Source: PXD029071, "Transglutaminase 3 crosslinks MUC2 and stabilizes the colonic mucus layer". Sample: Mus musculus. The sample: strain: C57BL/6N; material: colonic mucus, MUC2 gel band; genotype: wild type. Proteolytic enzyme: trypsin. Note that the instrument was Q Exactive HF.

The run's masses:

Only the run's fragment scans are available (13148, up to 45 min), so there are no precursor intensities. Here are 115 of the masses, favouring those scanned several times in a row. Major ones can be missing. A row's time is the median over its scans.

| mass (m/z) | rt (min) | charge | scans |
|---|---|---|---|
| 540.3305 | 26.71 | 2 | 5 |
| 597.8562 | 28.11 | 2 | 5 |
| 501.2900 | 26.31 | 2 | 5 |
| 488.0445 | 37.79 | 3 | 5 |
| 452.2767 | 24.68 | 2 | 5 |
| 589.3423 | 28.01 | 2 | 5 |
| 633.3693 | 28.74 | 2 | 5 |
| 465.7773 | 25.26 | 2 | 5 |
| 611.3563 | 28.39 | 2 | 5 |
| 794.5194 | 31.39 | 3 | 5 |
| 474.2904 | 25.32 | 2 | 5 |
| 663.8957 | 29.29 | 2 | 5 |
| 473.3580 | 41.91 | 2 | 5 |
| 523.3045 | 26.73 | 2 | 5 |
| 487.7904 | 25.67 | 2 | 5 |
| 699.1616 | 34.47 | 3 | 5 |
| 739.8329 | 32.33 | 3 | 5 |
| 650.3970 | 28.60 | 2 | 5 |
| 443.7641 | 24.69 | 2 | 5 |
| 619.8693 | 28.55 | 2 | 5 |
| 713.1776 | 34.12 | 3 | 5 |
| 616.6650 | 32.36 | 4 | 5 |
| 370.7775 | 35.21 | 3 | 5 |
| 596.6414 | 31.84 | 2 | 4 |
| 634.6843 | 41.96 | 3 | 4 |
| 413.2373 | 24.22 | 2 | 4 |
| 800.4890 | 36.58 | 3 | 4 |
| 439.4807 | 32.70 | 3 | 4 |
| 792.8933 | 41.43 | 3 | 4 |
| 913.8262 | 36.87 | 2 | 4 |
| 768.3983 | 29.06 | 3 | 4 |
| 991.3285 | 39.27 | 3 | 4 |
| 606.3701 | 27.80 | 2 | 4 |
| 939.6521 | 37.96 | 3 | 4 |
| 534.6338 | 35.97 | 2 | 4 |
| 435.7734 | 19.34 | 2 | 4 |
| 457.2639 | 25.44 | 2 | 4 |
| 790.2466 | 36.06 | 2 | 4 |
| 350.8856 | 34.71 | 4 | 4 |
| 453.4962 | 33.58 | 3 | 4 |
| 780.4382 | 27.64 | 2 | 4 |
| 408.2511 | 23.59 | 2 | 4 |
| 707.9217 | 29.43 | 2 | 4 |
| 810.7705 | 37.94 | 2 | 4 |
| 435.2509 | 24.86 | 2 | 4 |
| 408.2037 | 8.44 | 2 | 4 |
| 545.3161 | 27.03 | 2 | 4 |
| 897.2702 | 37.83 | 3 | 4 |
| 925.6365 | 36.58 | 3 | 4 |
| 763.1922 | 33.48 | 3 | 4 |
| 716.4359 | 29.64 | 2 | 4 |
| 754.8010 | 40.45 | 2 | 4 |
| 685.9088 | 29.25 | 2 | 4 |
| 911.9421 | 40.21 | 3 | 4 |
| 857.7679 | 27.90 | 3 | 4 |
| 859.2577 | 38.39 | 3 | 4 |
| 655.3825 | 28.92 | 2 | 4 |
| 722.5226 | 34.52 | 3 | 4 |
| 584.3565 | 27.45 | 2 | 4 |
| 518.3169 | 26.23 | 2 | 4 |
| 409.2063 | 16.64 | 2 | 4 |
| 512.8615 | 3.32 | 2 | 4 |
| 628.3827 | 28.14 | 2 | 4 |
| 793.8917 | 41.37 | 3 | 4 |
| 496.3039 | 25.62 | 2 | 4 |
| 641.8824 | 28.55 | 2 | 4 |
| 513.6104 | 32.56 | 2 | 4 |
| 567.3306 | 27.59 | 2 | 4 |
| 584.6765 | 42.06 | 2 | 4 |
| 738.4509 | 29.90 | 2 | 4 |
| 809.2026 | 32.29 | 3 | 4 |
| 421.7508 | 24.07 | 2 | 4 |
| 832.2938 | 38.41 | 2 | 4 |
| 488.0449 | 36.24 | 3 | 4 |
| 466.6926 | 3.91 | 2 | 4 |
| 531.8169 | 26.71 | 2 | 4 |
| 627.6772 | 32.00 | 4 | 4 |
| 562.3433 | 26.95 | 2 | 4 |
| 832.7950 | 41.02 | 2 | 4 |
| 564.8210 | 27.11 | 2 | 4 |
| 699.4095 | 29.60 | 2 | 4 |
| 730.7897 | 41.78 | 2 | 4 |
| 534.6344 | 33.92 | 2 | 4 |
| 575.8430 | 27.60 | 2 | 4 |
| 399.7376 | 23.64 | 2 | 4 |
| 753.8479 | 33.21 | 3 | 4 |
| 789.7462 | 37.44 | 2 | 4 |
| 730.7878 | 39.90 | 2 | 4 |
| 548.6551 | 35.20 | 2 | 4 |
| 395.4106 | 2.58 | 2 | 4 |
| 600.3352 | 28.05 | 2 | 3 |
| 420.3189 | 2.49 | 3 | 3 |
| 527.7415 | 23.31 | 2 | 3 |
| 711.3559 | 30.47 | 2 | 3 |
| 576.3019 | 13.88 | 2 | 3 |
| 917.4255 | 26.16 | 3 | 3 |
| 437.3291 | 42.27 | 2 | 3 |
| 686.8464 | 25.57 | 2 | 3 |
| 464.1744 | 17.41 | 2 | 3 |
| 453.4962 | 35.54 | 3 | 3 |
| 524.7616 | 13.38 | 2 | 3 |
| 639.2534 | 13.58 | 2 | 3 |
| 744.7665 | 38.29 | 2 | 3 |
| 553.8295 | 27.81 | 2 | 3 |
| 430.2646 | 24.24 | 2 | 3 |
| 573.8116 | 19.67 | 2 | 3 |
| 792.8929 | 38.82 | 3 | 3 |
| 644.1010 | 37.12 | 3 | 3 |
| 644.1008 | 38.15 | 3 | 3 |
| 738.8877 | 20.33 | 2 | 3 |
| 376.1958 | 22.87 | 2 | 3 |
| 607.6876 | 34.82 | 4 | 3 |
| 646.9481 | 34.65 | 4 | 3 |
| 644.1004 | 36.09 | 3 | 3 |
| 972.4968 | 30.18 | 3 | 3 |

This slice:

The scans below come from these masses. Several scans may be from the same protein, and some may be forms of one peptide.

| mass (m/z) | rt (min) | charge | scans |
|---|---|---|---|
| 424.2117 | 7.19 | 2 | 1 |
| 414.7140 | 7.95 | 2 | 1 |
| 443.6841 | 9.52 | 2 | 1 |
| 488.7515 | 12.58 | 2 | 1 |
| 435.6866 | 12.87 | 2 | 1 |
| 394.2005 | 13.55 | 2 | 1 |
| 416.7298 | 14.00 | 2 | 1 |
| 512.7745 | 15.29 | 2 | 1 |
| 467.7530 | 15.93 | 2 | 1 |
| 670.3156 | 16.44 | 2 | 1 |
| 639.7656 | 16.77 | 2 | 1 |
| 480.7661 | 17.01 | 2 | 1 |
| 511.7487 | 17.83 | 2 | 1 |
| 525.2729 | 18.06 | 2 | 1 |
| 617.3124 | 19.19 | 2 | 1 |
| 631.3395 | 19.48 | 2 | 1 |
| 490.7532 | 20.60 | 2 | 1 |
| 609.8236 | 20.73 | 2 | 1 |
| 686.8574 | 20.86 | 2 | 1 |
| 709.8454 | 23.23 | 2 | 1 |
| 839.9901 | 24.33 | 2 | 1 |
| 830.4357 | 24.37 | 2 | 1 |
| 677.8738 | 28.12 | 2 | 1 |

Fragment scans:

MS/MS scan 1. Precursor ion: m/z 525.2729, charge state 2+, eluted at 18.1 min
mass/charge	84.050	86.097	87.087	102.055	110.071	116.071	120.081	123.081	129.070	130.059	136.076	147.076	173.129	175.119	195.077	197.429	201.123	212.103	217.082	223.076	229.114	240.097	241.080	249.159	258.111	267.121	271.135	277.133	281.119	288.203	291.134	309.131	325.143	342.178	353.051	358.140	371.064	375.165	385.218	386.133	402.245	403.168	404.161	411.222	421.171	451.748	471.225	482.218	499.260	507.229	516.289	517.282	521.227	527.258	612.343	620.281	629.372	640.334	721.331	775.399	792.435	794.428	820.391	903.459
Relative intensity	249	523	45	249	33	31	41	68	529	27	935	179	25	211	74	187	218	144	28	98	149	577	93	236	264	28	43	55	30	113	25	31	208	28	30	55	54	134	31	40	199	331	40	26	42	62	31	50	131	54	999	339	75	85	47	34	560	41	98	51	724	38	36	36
Proposed peptides:
  EQYINNLR: 99%
From: Keratin, type II cytoskeletal 5 (Krt5, Q922U2) (or a close relative), a common contaminant
Matched peaks: 86.097 (immonium L/I); 102.055 (a1); 136.076 (immonium Y); 175.119 (y1); 240.097 (b2-H2O); 241.080 (b2-NH3); 258.111 (b2); 288.203 (y2); 342.178 (internal-INN); 385.218 (y3-NH3); 402.245 (y3); 421.171 (b3); 499.260 (y4-NH3); 516.289 (y4); 612.343 (y5-NH3); 629.372 (y5); 792.435 (y6); 903.459 (y7-NH3)

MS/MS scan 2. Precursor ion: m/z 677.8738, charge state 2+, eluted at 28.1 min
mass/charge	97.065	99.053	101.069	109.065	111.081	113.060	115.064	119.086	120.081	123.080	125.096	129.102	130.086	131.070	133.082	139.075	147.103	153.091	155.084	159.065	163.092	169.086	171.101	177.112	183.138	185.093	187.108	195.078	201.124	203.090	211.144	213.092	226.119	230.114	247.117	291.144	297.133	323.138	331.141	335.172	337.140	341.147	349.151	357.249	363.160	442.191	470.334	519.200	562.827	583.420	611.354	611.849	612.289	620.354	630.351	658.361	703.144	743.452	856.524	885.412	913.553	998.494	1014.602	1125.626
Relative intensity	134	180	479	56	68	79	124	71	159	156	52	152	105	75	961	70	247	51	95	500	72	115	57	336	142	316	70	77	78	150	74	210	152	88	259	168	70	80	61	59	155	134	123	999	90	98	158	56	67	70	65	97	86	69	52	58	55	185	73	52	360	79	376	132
Proposed peptides:
  DPQTGLC[Carbamidomethyl]LLPLK: 99%
From: Plectin (Plec, Q9QXS1)
Matched peaks: 101.069 (immonium Q); 129.102 (y1-H2O); 130.086 (y1-NH3); 185.093 (a2); 195.078 (b2-H2O); 323.138 (b3-H2O); 331.141 (internal-GLC[Carbamidomethyl]); 341.147 (b3); 357.249 (y3); 442.191 (b4); 470.334 (y4); 562.827 (y10-H2O^2+); 583.420 (y5); 611.354 (y11-H2O^2+); 611.849 (y11-NH3^2+); 612.289 (b6); 620.354 (y11^2+); 743.452 (y6); 856.524 (y7); 885.412 (b8); 913.553 (y8); 998.494 (b9); 1014.602 (y9); 1125.626 (y10-NH3)

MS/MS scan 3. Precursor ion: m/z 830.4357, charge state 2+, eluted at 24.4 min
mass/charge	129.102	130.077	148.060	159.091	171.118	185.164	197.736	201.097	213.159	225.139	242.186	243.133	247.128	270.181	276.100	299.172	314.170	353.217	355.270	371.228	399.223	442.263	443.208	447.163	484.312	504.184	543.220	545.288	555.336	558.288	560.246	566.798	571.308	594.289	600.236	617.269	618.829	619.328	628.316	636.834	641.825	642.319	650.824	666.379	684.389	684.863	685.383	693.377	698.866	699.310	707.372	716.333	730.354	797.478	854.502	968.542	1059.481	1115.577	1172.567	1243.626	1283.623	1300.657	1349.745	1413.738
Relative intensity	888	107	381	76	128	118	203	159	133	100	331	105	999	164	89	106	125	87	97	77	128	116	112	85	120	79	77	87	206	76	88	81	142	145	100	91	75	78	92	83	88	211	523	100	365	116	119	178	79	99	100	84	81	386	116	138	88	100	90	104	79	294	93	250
Proposed peptides:
  LKLEAELGNM[Oxidation]QGLVE: 98%
From: Keratin, type II cytoskeletal 8 (Krt8, P11679) (or a close relative)
Matched peaks: 148.060 (y1); 185.164 (internal-LV-CO); 213.159 (internal-LV); 242.186 (b2); 243.133 (internal-LE); 247.128 (y2); 270.181 (internal-GLV); 276.100 (internal-M[Oxidation]Q); 299.172 (internal-QGL); 314.170 (internal-LEA); 353.217 (internal-KLE-H2O); 355.270 (b3); 371.228 (internal-KLE); 399.223 (y4-H2O); 442.263 (internal-KLEA); 447.163 (internal-GNM[Oxidation]Q); 484.312 (b4); 545.288 (y5); 558.288 (b10^2+); 641.825 (b12-H2O^2+); 642.319 (b12-NH3^2+); 650.824 (b12^2+); 666.379 (b6-H2O); 684.389 (b6); 698.866 (b13-NH3^2+); 707.372 (b13^2+); 797.478 (b7); 854.502 (b8); 968.542 (b9); 1115.577 (b10); 1243.626 (b11); 1283.623 (b12-NH3); 1300.657 (b12); 1349.745 (b13-CH4SO); 1413.738 (b13)

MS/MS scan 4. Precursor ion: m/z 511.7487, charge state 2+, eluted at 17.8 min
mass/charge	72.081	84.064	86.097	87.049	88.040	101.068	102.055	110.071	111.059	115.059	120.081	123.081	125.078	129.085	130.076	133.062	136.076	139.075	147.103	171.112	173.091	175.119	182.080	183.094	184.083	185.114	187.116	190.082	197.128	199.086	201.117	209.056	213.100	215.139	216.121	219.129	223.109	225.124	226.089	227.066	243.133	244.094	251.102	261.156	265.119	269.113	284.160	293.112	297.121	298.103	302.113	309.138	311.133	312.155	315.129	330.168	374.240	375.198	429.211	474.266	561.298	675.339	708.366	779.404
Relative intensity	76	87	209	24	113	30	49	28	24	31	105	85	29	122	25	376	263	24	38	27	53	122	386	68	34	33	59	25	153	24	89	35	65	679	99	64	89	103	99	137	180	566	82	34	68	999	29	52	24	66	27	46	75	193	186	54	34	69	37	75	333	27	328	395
Proposed peptides:
  DQAFSVAER: 99%
From: Plectin (Plec, Q9QXS1)
Matched peaks: 72.081 (immonium V); 88.040 (a1); 102.055 (immonium E); 120.081 (immonium F); 175.119 (y1); 227.066 (b2-NH3); 244.094 (b2); 297.121 (b3-H2O); 298.103 (b3-NH3); 315.129 (b3); 375.198 (y3); 474.266 (y4); 561.298 (y5); 708.366 (y6); 779.404 (y7)

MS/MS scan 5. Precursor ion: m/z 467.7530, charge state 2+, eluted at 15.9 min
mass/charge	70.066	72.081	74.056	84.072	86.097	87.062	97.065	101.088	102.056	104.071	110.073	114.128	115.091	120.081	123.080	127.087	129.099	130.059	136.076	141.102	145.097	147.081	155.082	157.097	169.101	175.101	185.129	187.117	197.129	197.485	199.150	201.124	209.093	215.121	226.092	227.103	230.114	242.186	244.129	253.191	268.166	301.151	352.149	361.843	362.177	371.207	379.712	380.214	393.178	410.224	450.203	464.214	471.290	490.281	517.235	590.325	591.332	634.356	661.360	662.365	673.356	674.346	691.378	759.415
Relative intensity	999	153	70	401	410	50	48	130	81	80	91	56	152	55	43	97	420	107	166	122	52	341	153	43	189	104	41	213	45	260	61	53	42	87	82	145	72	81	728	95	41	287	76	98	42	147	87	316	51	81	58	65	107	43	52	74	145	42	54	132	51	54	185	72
Proposed peptides:
  KLTQYGPQ: 95%
From: Calcium-activated chloride channel regulator 1 (Clca1, Q9D7Z6)
Matched peaks: 70.066 (immonium P); 86.097 (immonium L/I); 136.076 (immonium Y); 227.103 (y2-NH3); 242.186 (b2); 244.129 (y2); 301.151 (y3); 393.178 (internal-TQY); 464.214 (y4); 471.290 (b4); 634.356 (b5); 674.346 (b6-NH3); 691.378 (b6)

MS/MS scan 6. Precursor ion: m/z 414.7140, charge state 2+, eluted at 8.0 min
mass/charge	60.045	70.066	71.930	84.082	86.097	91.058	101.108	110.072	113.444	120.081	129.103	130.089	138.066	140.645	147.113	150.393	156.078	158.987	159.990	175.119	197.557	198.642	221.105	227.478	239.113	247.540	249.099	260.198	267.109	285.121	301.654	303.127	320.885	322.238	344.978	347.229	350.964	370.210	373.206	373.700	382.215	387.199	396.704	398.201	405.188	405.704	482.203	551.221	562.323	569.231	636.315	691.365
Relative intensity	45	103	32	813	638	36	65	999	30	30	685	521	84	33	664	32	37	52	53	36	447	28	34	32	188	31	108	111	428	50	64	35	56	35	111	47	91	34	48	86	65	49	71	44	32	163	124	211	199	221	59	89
Proposed peptides:
  HESGASIK: 95%
From: Heterogeneous nuclear ribonucleoprotein K (Hnrnpk, P61979)
Matched peaks: 60.045 (immonium S); 84.082 (immonium K-NH3); 86.097 (immonium L/I); 101.108 (immonium K); 110.072 (immonium H); 129.103 (y1-H2O); 147.113 (y1); 239.113 (a2); 249.099 (b2-H2O); 260.198 (y2); 267.109 (b2); 285.121 (b6^2+); 347.229 (y3); 405.704 (p-H2O^2+); 482.203 (b5); 551.221 (b6-H2O); 562.323 (y6); 569.231 (b6); 691.365 (y7)

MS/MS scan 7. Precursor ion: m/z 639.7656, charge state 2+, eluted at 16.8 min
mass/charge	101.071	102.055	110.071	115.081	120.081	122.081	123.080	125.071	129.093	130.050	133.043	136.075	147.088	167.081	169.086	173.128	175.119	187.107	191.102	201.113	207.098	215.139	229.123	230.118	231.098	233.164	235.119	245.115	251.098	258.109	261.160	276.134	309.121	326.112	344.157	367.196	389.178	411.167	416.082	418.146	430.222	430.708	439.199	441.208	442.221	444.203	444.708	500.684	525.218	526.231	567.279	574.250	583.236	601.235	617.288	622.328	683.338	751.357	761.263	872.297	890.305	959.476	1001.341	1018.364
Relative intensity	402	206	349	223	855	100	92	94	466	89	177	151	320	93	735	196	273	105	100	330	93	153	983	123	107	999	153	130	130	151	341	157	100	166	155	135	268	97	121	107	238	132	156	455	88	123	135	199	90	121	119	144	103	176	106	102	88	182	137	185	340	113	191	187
Proposed peptides:
  LFQEC[Carbamidomethyl]C[Carbamidomethyl]PHST: 99%
From: Heterogeneous nuclear ribonucleoprotein K (Hnrnpk, P61979)
Matched peaks: 101.071 (immonium Q); 102.055 (y1-H2O); 110.071 (immonium H); 120.081 (immonium F); 133.043 (immonium C(cam)); 207.098 (y2); 233.164 (a2); 261.160 (b2); 344.157 (y3); 441.208 (y4); 500.684 (y8-H2O^2+); 583.236 (y5-H2O); 601.235 (y5); 761.263 (y6); 872.297 (y7-H2O); 890.305 (y7); 1001.341 (y8-NH3); 1018.364 (y8)

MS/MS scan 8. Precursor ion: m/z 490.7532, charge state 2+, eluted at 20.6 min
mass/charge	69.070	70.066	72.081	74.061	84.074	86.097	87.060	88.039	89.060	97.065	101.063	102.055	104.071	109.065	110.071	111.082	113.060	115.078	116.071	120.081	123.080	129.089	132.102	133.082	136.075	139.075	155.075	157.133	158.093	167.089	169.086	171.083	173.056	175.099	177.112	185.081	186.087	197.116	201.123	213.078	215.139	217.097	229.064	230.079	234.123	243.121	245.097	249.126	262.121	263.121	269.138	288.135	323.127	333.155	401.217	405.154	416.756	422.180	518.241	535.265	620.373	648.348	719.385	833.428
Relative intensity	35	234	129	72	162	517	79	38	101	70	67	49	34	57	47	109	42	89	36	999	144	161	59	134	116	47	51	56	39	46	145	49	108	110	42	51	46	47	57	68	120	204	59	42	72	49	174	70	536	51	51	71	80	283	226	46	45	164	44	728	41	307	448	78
Proposed peptides:
  FNAILC[Carbamidomethyl]SR: 98%
From: Annexin A11 (Anxa11, P97384)
Matched peaks: 86.097 (immonium L/I); 120.081 (immonium F); 158.093 (y1-NH3); 186.087 (internal-NA); 234.123 (a2); 262.121 (b2); 333.155 (b3); 405.154 (y3-NH3); 422.180 (y3); 518.241 (y4-NH3); 535.265 (y4); 648.348 (y5); 719.385 (y6); 833.428 (y7)

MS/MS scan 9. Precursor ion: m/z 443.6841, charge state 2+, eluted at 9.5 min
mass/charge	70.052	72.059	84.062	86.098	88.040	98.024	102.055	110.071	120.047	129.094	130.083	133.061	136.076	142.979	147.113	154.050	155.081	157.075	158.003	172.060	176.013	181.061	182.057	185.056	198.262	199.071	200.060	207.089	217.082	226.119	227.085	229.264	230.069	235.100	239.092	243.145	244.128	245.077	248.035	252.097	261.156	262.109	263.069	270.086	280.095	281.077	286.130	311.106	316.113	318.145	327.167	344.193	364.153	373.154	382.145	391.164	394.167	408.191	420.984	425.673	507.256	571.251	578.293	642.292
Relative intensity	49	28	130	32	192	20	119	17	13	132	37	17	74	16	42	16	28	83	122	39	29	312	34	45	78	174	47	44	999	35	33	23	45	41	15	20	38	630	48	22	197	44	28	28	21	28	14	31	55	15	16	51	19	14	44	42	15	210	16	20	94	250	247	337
Proposed peptides:
  DEAYM[Oxidation]NK: 98%
From: Keratin, type II cytoskeletal 8 (Krt8, P11679) (or a close relative)
Matched peaks: 88.040 (a1); 102.055 (immonium E); 136.076 (immonium Y); 147.113 (y1); 217.082 (a2); 243.145 (y2-H2O); 244.128 (y2-NH3); 245.077 (b2); 261.156 (y2); 286.130 (y4^2+); 311.106 (internal-YM[Oxidation]); 316.113 (b3); 344.193 (y3-CH4SO); 364.153 (internal-EAY); 382.145 (internal-AYM[Oxidation]); 391.164 (y3-NH3); 408.191 (y3); 507.256 (y4-CH4SO); 571.251 (y4); 578.293 (y5-CH4SO); 642.292 (y5)

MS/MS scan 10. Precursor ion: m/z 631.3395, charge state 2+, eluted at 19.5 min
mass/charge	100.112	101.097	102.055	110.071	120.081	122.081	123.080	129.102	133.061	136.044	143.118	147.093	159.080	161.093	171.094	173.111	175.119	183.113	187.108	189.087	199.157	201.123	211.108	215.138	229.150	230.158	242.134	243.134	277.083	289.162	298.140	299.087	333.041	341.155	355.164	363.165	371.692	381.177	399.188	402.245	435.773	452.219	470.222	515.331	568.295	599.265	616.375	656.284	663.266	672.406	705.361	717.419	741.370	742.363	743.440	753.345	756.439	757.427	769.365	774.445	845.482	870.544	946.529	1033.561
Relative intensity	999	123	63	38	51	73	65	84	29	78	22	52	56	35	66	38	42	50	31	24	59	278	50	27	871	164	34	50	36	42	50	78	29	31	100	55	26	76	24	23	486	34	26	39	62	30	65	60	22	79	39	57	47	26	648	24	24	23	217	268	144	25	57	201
Proposed peptides:
  EVSTAGTTLLNR: 99%
From: Golgb1 protein (Golgb1, B2RWW2)
Matched peaks: 102.055 (a1); 175.119 (y1); 201.123 (a2); 211.108 (b2-H2O); 289.162 (y2); 298.140 (b3-H2O); 399.188 (b4-H2O); 402.245 (y3); 470.222 (b5-H2O); 515.331 (y4); 616.375 (y5); 717.419 (y6); 756.439 (y7-H2O); 774.445 (y7); 845.482 (y8); 946.529 (y9); 1033.561 (y10)

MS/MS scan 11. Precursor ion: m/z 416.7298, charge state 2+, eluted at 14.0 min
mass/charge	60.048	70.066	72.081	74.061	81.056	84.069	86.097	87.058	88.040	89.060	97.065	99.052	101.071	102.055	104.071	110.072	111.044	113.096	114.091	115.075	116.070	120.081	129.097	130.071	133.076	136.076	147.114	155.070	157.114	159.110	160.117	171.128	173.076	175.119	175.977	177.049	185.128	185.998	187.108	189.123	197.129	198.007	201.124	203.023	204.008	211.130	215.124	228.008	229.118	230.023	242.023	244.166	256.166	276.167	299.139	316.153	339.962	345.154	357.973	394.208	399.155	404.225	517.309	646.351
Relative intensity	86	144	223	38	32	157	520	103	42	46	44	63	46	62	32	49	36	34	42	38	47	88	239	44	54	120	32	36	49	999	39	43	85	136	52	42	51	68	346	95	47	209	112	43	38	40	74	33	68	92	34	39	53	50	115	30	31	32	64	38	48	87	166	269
Proposed peptides:
  SVELQTR: 90%
From: Golgi membrane protein 1 (Golm1, Q91XA2)
Matched peaks: 72.081 (immonium V); 74.061 (immonium T); 86.097 (immonium L/I); 101.071 (immonium Q); 102.055 (immonium E); 159.110 (a2); 175.119 (y1); 187.108 (b2); 201.124 (internal-VE-CO); 229.118 (internal-VE); 276.167 (y2); 316.153 (b3); 404.225 (y3); 517.309 (y4); 646.351 (y5)

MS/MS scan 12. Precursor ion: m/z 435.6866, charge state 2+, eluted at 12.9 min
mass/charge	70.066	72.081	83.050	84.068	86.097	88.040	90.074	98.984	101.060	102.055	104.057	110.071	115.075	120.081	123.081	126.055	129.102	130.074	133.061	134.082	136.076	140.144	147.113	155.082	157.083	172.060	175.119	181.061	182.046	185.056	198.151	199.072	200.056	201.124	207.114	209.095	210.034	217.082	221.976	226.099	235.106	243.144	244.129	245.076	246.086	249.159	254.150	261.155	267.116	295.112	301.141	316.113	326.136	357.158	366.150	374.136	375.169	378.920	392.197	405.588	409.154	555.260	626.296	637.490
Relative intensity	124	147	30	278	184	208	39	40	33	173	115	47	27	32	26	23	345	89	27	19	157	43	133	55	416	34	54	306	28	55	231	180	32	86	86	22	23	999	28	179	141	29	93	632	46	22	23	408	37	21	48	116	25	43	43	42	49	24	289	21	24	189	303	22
Compared with scan 9, this peptide measures about 16.00 Da lighter. Recurring here: scan 9's b2, b3, y1 and y2. Shifted by that mass: scan 9's y3 to 392.197, y4 to 555.260, y5 to 626.296.
Proposed peptides:
  DEAYMNK: 98%
From: Keratin, type II cytoskeletal 8 (Krt8, P11679) (or a close relative)
Matched peaks: 88.040 (a1); 102.055 (immonium E); 129.102 (y1-H2O); 136.076 (immonium Y); 147.113 (y1); 207.114 (internal-AY-CO); 217.082 (a2); 235.106 (internal-AY); 243.144 (y2-H2O); 244.129 (y2-NH3); 245.076 (b2); 261.155 (y2); 267.116 (internal-YM-CO); 295.112 (internal-YM); 316.113 (b3); 366.150 (internal-AYM); 375.169 (y3-NH3); 392.197 (y3); 409.154 (internal-YMN); 555.260 (y4); 626.296 (y5)

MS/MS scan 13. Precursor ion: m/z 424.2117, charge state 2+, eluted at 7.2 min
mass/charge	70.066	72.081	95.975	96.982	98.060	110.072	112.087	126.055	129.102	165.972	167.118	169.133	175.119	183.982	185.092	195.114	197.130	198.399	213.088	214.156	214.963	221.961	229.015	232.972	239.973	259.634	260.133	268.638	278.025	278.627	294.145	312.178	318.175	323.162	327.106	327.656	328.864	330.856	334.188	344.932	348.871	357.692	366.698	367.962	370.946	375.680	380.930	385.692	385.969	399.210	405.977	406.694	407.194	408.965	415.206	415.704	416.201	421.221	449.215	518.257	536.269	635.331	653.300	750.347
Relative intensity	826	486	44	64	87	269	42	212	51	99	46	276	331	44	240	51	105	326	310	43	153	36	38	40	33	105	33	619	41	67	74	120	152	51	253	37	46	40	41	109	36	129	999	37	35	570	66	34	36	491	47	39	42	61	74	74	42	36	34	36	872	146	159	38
Proposed peptides:
  DPVHSHR: 99%
From: Plectin (Plec, Q9QXS1) (or a close relative)
Matched peaks: 70.066 (immonium P); 72.081 (immonium V); 110.072 (immonium H); 112.087 (immonium R-NH3); 169.133 (internal-PV-CO); 175.119 (y1); 185.092 (a2); 197.130 (internal-PV); 213.088 (b2); 259.634 (y4-H2O^2+); 268.638 (y4^2+); 294.145 (b3-H2O); 312.178 (y2); 318.175 (y5^2+); 334.188 (internal-PVH); 357.692 (y6-H2O^2+); 366.698 (y6^2+); 399.210 (y3); 415.206 (p-H2O^2+); 415.704 (p-H2O^2+ isotope); 421.221 (a4); 449.215 (b4); 518.257 (y4-H2O); 536.269 (y4)

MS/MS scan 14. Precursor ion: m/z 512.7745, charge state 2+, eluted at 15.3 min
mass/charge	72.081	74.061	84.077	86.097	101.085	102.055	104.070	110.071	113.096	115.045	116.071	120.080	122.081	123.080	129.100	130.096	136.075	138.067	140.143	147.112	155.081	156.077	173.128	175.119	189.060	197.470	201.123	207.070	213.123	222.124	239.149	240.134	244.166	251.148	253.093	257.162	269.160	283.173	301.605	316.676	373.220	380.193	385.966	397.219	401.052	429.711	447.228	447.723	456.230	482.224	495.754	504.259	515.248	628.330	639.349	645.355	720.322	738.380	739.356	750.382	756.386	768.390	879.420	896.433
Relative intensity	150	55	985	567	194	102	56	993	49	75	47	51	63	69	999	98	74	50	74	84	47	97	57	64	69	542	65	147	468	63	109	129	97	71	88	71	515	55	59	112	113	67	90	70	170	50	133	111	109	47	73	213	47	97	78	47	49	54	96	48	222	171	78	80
Proposed peptides:
  KQEELQHL: 99%
From: Plectin (Plec, Q9QXS1)
Matched peaks: 86.097 (immonium L/I); 102.055 (immonium E); 110.071 (immonium H); 239.149 (b2-H2O); 240.134 (b2-NH3); 251.148 (y2-H2O); 257.162 (b2); 269.160 (y2); 380.193 (y3-NH3); 397.219 (y3); 447.228 (b7^2+); 504.259 (p-NH3^2+); 515.248 (b4); 628.330 (b5); 639.349 (y5); 738.380 (b6-H2O); 739.356 (b6-NH3); 750.382 (y6-H2O); 756.386 (b6); 768.390 (y6); 879.420 (y7-NH3); 896.433 (y7)

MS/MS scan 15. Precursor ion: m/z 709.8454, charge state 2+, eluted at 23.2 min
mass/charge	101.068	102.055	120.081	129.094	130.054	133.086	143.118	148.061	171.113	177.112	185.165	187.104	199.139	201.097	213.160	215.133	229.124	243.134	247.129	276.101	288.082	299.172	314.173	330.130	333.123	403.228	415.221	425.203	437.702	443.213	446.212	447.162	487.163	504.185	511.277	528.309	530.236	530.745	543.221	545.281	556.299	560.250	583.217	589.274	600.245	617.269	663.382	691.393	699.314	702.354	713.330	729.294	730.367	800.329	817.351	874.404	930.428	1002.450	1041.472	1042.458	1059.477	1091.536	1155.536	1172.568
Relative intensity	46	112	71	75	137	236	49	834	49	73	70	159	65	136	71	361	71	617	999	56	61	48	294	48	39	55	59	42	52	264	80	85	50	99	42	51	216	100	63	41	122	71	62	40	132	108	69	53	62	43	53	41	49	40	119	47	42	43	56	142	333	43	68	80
Against scan 3, the neutral mass is about 241.18 Da lighter. Shared peaks include scan 3's y1 and y2. Shifted by that mass: scan 3's b4 to 243.134 (b2 here), b6 to 443.213 (b4 here), b7 to 556.299 (b5 here), b10 to 874.404 (b8 here), b11 to 1002.450 (b9 here).
Proposed peptides:
  LEAELGNM[Oxidation]QGLVE: 99%
From: Keratin, type II cytoskeletal 8 (Krt8, P11679) (or a close relative)
Matched peaks: 102.055 (immonium E); 143.118 (internal-LG-CO); 148.061 (y1); 171.113 (internal-LG); 185.165 (internal-LV-CO); 213.160 (internal-LV); 243.134 (b2); 247.129 (y2); 276.101 (internal-M[Oxidation]Q); 299.172 (internal-QGL); 314.173 (b3); 330.130 (internal-EAE); 333.123 (internal-M[Oxidation]QG); 415.221 (a4); 425.203 (b4-H2O); 443.213 (b4); 556.299 (b5); 874.404 (b8); 1002.450 (b9); 1041.472 (b10-H2O); 1042.458 (b10-NH3); 1059.477 (b10); 1155.536 (b11-NH3); 1172.568 (b11)

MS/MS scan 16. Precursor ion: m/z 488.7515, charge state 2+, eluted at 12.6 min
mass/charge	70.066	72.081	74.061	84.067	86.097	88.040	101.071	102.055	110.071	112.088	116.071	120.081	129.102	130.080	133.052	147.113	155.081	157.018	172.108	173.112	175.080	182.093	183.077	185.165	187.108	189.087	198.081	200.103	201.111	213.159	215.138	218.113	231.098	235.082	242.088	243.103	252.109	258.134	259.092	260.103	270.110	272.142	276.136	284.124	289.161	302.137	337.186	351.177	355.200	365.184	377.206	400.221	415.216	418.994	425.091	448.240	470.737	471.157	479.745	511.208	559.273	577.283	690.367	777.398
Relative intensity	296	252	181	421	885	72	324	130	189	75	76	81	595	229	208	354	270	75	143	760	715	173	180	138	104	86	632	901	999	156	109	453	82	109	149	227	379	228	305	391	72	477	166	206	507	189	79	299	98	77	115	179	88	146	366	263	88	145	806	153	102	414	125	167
Proposed peptides:
  QASLEATEK: 99%
From: Golgb1 protein (Golgb1, B2RWW2)
Matched peaks: 74.061 (immonium T); 86.097 (immonium L/I); 101.071 (a1); 102.055 (immonium E); 129.102 (y1-H2O); 147.113 (y1); 172.108 (a2); 182.093 (b2-H2O); 183.077 (b2-NH3); 200.103 (b2); 270.110 (b3-NH3); 284.124 (internal-EAT-H2O); 302.137 (internal-EAT); 377.206 (y3); 400.221 (b4); 415.216 (internal-LEAT); 448.240 (y4); 479.745 (p-H2O^2+); 559.273 (y5-H2O); 577.283 (y5); 690.367 (y6); 777.398 (y7)

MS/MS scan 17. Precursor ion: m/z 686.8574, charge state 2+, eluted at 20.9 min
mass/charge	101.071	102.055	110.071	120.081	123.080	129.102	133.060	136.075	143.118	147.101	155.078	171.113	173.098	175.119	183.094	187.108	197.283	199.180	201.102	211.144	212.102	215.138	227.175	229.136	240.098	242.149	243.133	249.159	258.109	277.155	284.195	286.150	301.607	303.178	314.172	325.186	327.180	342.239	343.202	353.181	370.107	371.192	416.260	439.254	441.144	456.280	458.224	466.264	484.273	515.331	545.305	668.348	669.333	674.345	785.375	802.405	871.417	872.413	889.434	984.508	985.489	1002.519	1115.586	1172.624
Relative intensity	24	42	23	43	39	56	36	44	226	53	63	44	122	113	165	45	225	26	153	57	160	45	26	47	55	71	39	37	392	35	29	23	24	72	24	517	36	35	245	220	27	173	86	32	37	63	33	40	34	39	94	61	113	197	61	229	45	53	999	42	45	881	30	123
Proposed peptides:
  EAGILSQEELQR: 99%
From: Plectin (Plec, Q9QXS1)
Matched peaks: 101.071 (immonium Q); 102.055 (a1); 143.118 (internal-GI-CO); 171.113 (internal-GI); 175.119 (y1); 199.180 (internal-IL-CO); 215.138 (internal-EL-CO); 227.175 (internal-IL); 240.098 (b3-H2O); 242.149 (internal-LQ); 243.133 (internal-EL); 258.109 (b3); 284.195 (internal-GIL); 286.150 (y2-NH3); 303.178 (y2); 353.181 (b4-H2O); 371.192 (b4); 416.260 (y3); 456.280 (a5); 458.224 (internal-LSQE); 466.264 (b5-H2O); 484.273 (b5); 545.305 (y4); 674.345 (y5); 785.375 (y6-NH3); 802.405 (y6); 871.417 (y7-H2O); 872.413 (y7-NH3); 889.434 (y7); 984.508 (y8-H2O); 985.489 (y8-NH3); 1002.519 (y8); 1172.624 (y10)

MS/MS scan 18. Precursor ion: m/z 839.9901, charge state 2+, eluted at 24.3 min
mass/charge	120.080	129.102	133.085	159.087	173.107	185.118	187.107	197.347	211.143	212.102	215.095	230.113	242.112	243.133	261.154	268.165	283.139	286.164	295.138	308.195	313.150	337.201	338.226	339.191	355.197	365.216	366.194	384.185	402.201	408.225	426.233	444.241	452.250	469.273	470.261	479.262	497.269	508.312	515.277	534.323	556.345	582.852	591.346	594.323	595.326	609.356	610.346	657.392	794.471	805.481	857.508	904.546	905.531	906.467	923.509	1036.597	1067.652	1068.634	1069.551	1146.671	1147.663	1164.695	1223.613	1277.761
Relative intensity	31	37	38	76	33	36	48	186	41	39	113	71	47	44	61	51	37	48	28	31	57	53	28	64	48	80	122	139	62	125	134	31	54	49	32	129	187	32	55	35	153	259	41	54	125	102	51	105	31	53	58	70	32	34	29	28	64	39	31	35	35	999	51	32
Proposed peptides:
  AASATLPPITVTPVVNK: 99%
From: Calcium-activated chloride channel regulator 1 (Clca1, Q9D7Z6)
Matched peaks: 129.102 (y1-H2O); 211.143 (internal-LP); 212.102 (b3-H2O); 230.113 (b3); 261.154 (y2); 283.139 (b4-H2O); 308.195 (internal-LPP); 384.185 (b5-H2O); 402.201 (b5); 497.269 (b6-H2O); 508.312 (internal-PPITV); 515.277 (b6); 534.323 (y10^2+); 556.345 (y5); 582.852 (y11^2+); 594.323 (b7-H2O); 609.356 (internal-PPITVT); 657.392 (y6); 857.508 (y8); 923.509 (b10); 1067.652 (y10); 1146.671 (y11-H2O); 1147.663 (y11-NH3); 1164.695 (y11); 1277.761 (y12)

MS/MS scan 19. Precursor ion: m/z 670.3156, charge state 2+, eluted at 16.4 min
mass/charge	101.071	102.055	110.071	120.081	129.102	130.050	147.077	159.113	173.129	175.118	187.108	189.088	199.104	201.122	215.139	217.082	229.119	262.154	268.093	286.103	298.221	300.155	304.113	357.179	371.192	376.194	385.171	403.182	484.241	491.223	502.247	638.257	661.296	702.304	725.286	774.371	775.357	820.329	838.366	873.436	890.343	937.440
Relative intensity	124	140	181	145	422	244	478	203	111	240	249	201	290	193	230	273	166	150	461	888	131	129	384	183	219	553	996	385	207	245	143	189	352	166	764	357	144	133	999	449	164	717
Proposed peptides:
  DTSVVLSM[Oxidation]DNSR: 90%
From: Keratin, type II cytoskeletal 8 (Krt8, P11679) (or a close relative)
Matched peaks: 159.113 (internal-SV-CO); 173.129 (internal-LS-CO); 175.118 (y1); 187.108 (internal-SV); 189.088 (a2); 201.122 (internal-LS); 217.082 (b2); 262.154 (y2); 286.103 (b3-H2O); 304.113 (b3); 376.194 (y3); 385.171 (b4-H2O); 403.182 (b4); 484.241 (b5-H2O); 491.223 (y4); 502.247 (b5); 638.257 (y5); 725.286 (y6); 774.371 (y7-CH4SO); 838.366 (y7); 873.436 (y8-CH4SO); 937.440 (y8)

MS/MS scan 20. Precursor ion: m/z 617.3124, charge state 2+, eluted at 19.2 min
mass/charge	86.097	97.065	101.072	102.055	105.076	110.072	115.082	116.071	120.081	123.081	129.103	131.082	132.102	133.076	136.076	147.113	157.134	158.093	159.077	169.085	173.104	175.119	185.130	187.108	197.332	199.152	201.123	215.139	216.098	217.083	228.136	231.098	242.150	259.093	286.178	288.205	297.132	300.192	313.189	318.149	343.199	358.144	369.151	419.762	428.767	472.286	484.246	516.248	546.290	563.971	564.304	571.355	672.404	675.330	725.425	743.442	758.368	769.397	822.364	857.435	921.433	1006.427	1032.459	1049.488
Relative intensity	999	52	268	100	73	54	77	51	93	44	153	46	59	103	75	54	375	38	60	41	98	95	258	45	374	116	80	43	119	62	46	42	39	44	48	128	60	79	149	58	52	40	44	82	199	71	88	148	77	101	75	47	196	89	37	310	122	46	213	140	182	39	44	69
Proposed peptides:
  ALQVM[Oxidation]EEELR: 99%
From: Golgb1 protein (Golgb1, B2RWW2)
Matched peaks: 86.097 (immonium L/I); 101.072 (immonium Q); 102.055 (immonium E); 157.134 (a2); 158.093 (y1-NH3); 175.119 (y1); 185.130 (b2); 288.205 (y2); 313.189 (b3); 516.248 (y8-H2O^2+); 546.290 (y4); 675.330 (y5); 758.368 (y6-CH4SO); 822.364 (y6); 857.435 (y7-CH4SO); 921.433 (y7); 1032.459 (y8-NH3); 1049.488 (y8)

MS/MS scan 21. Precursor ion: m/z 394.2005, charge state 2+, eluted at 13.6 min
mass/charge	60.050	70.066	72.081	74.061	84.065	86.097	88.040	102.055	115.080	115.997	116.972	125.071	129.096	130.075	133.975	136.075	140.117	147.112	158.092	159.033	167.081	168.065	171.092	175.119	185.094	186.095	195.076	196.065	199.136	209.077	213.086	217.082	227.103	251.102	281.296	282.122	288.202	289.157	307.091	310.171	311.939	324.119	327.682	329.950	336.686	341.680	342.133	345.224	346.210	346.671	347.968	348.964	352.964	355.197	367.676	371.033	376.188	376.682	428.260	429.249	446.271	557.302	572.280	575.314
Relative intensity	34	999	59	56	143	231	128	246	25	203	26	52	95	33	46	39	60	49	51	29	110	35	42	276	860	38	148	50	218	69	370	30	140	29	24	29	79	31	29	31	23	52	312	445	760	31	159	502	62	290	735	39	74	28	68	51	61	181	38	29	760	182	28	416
Proposed peptides:
  DPETGLR: 99%
From: Plectin (Plec, Q9QXS1)
Matched peaks: 70.066 (immonium P); 74.061 (immonium T); 86.097 (immonium L/I); 88.040 (a1); 102.055 (immonium E); 158.092 (y1-NH3); 175.119 (y1); 185.094 (a2); 195.076 (b2-H2O); 213.086 (b2); 227.103 (internal-PE); 288.202 (y2); 324.119 (b3-H2O); 327.682 (y6-H2O^2+); 336.686 (y6^2+); 345.224 (y3); 428.260 (y4-H2O); 429.249 (y4-NH3); 446.271 (y4); 557.302 (y5-H2O); 575.314 (y5)

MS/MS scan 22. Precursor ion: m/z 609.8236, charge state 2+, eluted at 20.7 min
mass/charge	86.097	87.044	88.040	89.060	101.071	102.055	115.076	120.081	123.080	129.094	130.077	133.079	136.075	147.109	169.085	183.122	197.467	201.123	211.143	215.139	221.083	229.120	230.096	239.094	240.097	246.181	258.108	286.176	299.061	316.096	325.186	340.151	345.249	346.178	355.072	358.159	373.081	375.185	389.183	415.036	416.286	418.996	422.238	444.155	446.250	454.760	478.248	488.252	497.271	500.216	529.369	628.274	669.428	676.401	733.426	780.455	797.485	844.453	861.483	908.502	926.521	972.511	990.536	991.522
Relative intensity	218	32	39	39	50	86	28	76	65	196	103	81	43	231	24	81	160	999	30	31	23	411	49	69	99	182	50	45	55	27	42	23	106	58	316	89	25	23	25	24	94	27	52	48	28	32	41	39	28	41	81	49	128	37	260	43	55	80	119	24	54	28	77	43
Proposed peptides:
  DLEQGM[Oxidation]LAVVK: 99%
From: Annexin A11 (Anxa11, P97384)
Matched peaks: 86.097 (immonium L/I); 88.040 (a1); 101.071 (immonium Q); 102.055 (immonium E); 201.123 (a2); 229.120 (b2); 240.097 (internal-EQ-H2O); 246.181 (y2); 258.108 (internal-EQ); 340.151 (b3-H2O); 345.249 (y3); 358.159 (b3); 389.183 (internal-GM[Oxidation]LA); 416.286 (y4); 529.369 (y5); 669.428 (y7-CH4SO); 676.401 (y6); 733.426 (y7); 797.485 (y8-CH4SO); 844.453 (y8-NH3); 861.483 (y8); 972.511 (y9-H2O); 990.536 (y9)

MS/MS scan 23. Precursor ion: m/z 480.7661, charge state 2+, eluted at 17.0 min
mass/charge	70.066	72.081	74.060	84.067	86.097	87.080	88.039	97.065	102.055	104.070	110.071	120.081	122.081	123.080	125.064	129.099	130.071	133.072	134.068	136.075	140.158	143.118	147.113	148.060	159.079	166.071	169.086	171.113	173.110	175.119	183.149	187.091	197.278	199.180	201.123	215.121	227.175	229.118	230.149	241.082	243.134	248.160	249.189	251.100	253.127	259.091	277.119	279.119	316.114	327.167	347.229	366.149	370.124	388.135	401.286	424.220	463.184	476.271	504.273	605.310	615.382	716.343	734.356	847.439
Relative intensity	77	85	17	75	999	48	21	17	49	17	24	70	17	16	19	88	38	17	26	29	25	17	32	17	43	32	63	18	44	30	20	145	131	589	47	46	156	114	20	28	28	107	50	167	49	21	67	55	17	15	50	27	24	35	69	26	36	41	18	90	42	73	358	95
Proposed peptides:
  LLEEEVTK: 99%
From: Golgb1 protein (Golgb1, B2RWW2)
Matched peaks: 72.081 (immonium V); 74.060 (immonium T); 86.097 (immonium L/I); 102.055 (immonium E); 147.113 (y1); 199.180 (a2); 201.123 (internal-VT); 227.175 (b2); 229.118 (internal-EV); 230.149 (y2-H2O); 241.082 (internal-EE-H2O); 243.134 (internal-LE); 248.160 (y2); 259.091 (internal-EE); 347.229 (y3); 370.124 (internal-EEE-H2O); 388.135 (internal-EEE); 424.220 (y7^2+); 476.271 (y4); 605.310 (y5); 716.343 (y6-H2O); 734.356 (y6); 847.439 (y7)

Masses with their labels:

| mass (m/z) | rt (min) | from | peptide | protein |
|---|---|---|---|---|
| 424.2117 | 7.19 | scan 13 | DPVHSHR | Plec (or a close relative) |
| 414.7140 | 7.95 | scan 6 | HESGASIK | Hnrnpk |
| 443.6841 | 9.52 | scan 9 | DEAYM[Oxidation]NK | Krt8 (or a close relative) |
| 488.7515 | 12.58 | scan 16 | QASLEATEK | Golgb1 |
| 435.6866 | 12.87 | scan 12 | DEAYMNK | Krt8 (or a close relative) |
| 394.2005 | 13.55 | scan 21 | DPETGLR | Plec |
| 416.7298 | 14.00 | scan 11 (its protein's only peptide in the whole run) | SVELQTR | Golm1 (rests on one peptide) |
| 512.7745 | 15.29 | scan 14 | KQEELQHL | Plec |
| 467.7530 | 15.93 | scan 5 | KLTQYGPQ | Clca1 |
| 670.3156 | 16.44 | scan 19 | DTSVVLSM[Oxidation]DNSR | Krt8 (or a close relative) |
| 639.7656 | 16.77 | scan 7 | LFQEC[Carbamidomethyl]C[Carbamidomethyl]PHST | Hnrnpk |
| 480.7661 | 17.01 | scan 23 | LLEEEVTK | Golgb1 |
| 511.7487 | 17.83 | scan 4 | DQAFSVAER | Plec |
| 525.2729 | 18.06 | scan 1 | EQYINNLR | Krt5 (or a close relative), a contaminant |
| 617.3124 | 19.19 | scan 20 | ALQVM[Oxidation]EEELR | Golgb1 |
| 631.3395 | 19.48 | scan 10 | EVSTAGTTLLNR | Golgb1 |
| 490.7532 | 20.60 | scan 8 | FNAILC[Carbamidomethyl]SR | Anxa11 |
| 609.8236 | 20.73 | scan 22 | DLEQGM[Oxidation]LAVVK | Anxa11 |
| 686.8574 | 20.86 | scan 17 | EAGILSQEELQR | Plec |
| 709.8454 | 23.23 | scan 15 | LEAELGNM[Oxidation]QGLVE | Krt8 (or a close relative) |
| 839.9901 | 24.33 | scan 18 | AASATLPPITVTPVVNK | Clca1 |
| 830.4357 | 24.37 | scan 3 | LKLEAELGNM[Oxidation]QGLVE | Krt8 (or a close relative) |
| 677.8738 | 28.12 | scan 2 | DPQTGLC[Carbamidomethyl]LLPLK | Plec |

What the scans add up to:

- Scans 2, 4, 13, 14, 17 and 21: 6 peptides of Plectin (Plec, Q9QXS1). These scans cover residues 368-376, 2714-2721, 2804-2815, 2961-2967, 3018-3024 and 4255-4266 of its 4691 residues. 1 of the peptides could also come from a close relative.
- Scans 3, 9, 12, 15 and 19: 4 peptides of Keratin, type II cytoskeletal 8 (Krt8, P11679). These scans cover residues 165-179, 207-213 and 247-258 of its 490 residues. 1 of the peptides could also come from a close relative.
- Scans 5 and 18: 2 peptides of Calcium-activated chloride channel regulator 1 (Clca1, Q9D7Z6). These scans cover residues 143-150 and 584-600 of its 913 residues.
- Scans 6 and 7: 2 peptides of Heterogeneous nuclear ribonucleoprotein K (Hnrnpk, P61979). These scans cover residues 180-189 and 415-422 of its 463 residues.
- Scans 8 and 22: 2 peptides of Annexin A11 (Anxa11, P97384). These scans cover residues 377-384 and 415-425 of its 503 residues.
- Scans 10, 16, 20 and 23: 4 peptides of Golgb1 protein (Golgb1, B2RWW2). These scans cover residues 534-545, 1758-1766, 1874-1881 and 2910-2919 of its 3238 residues.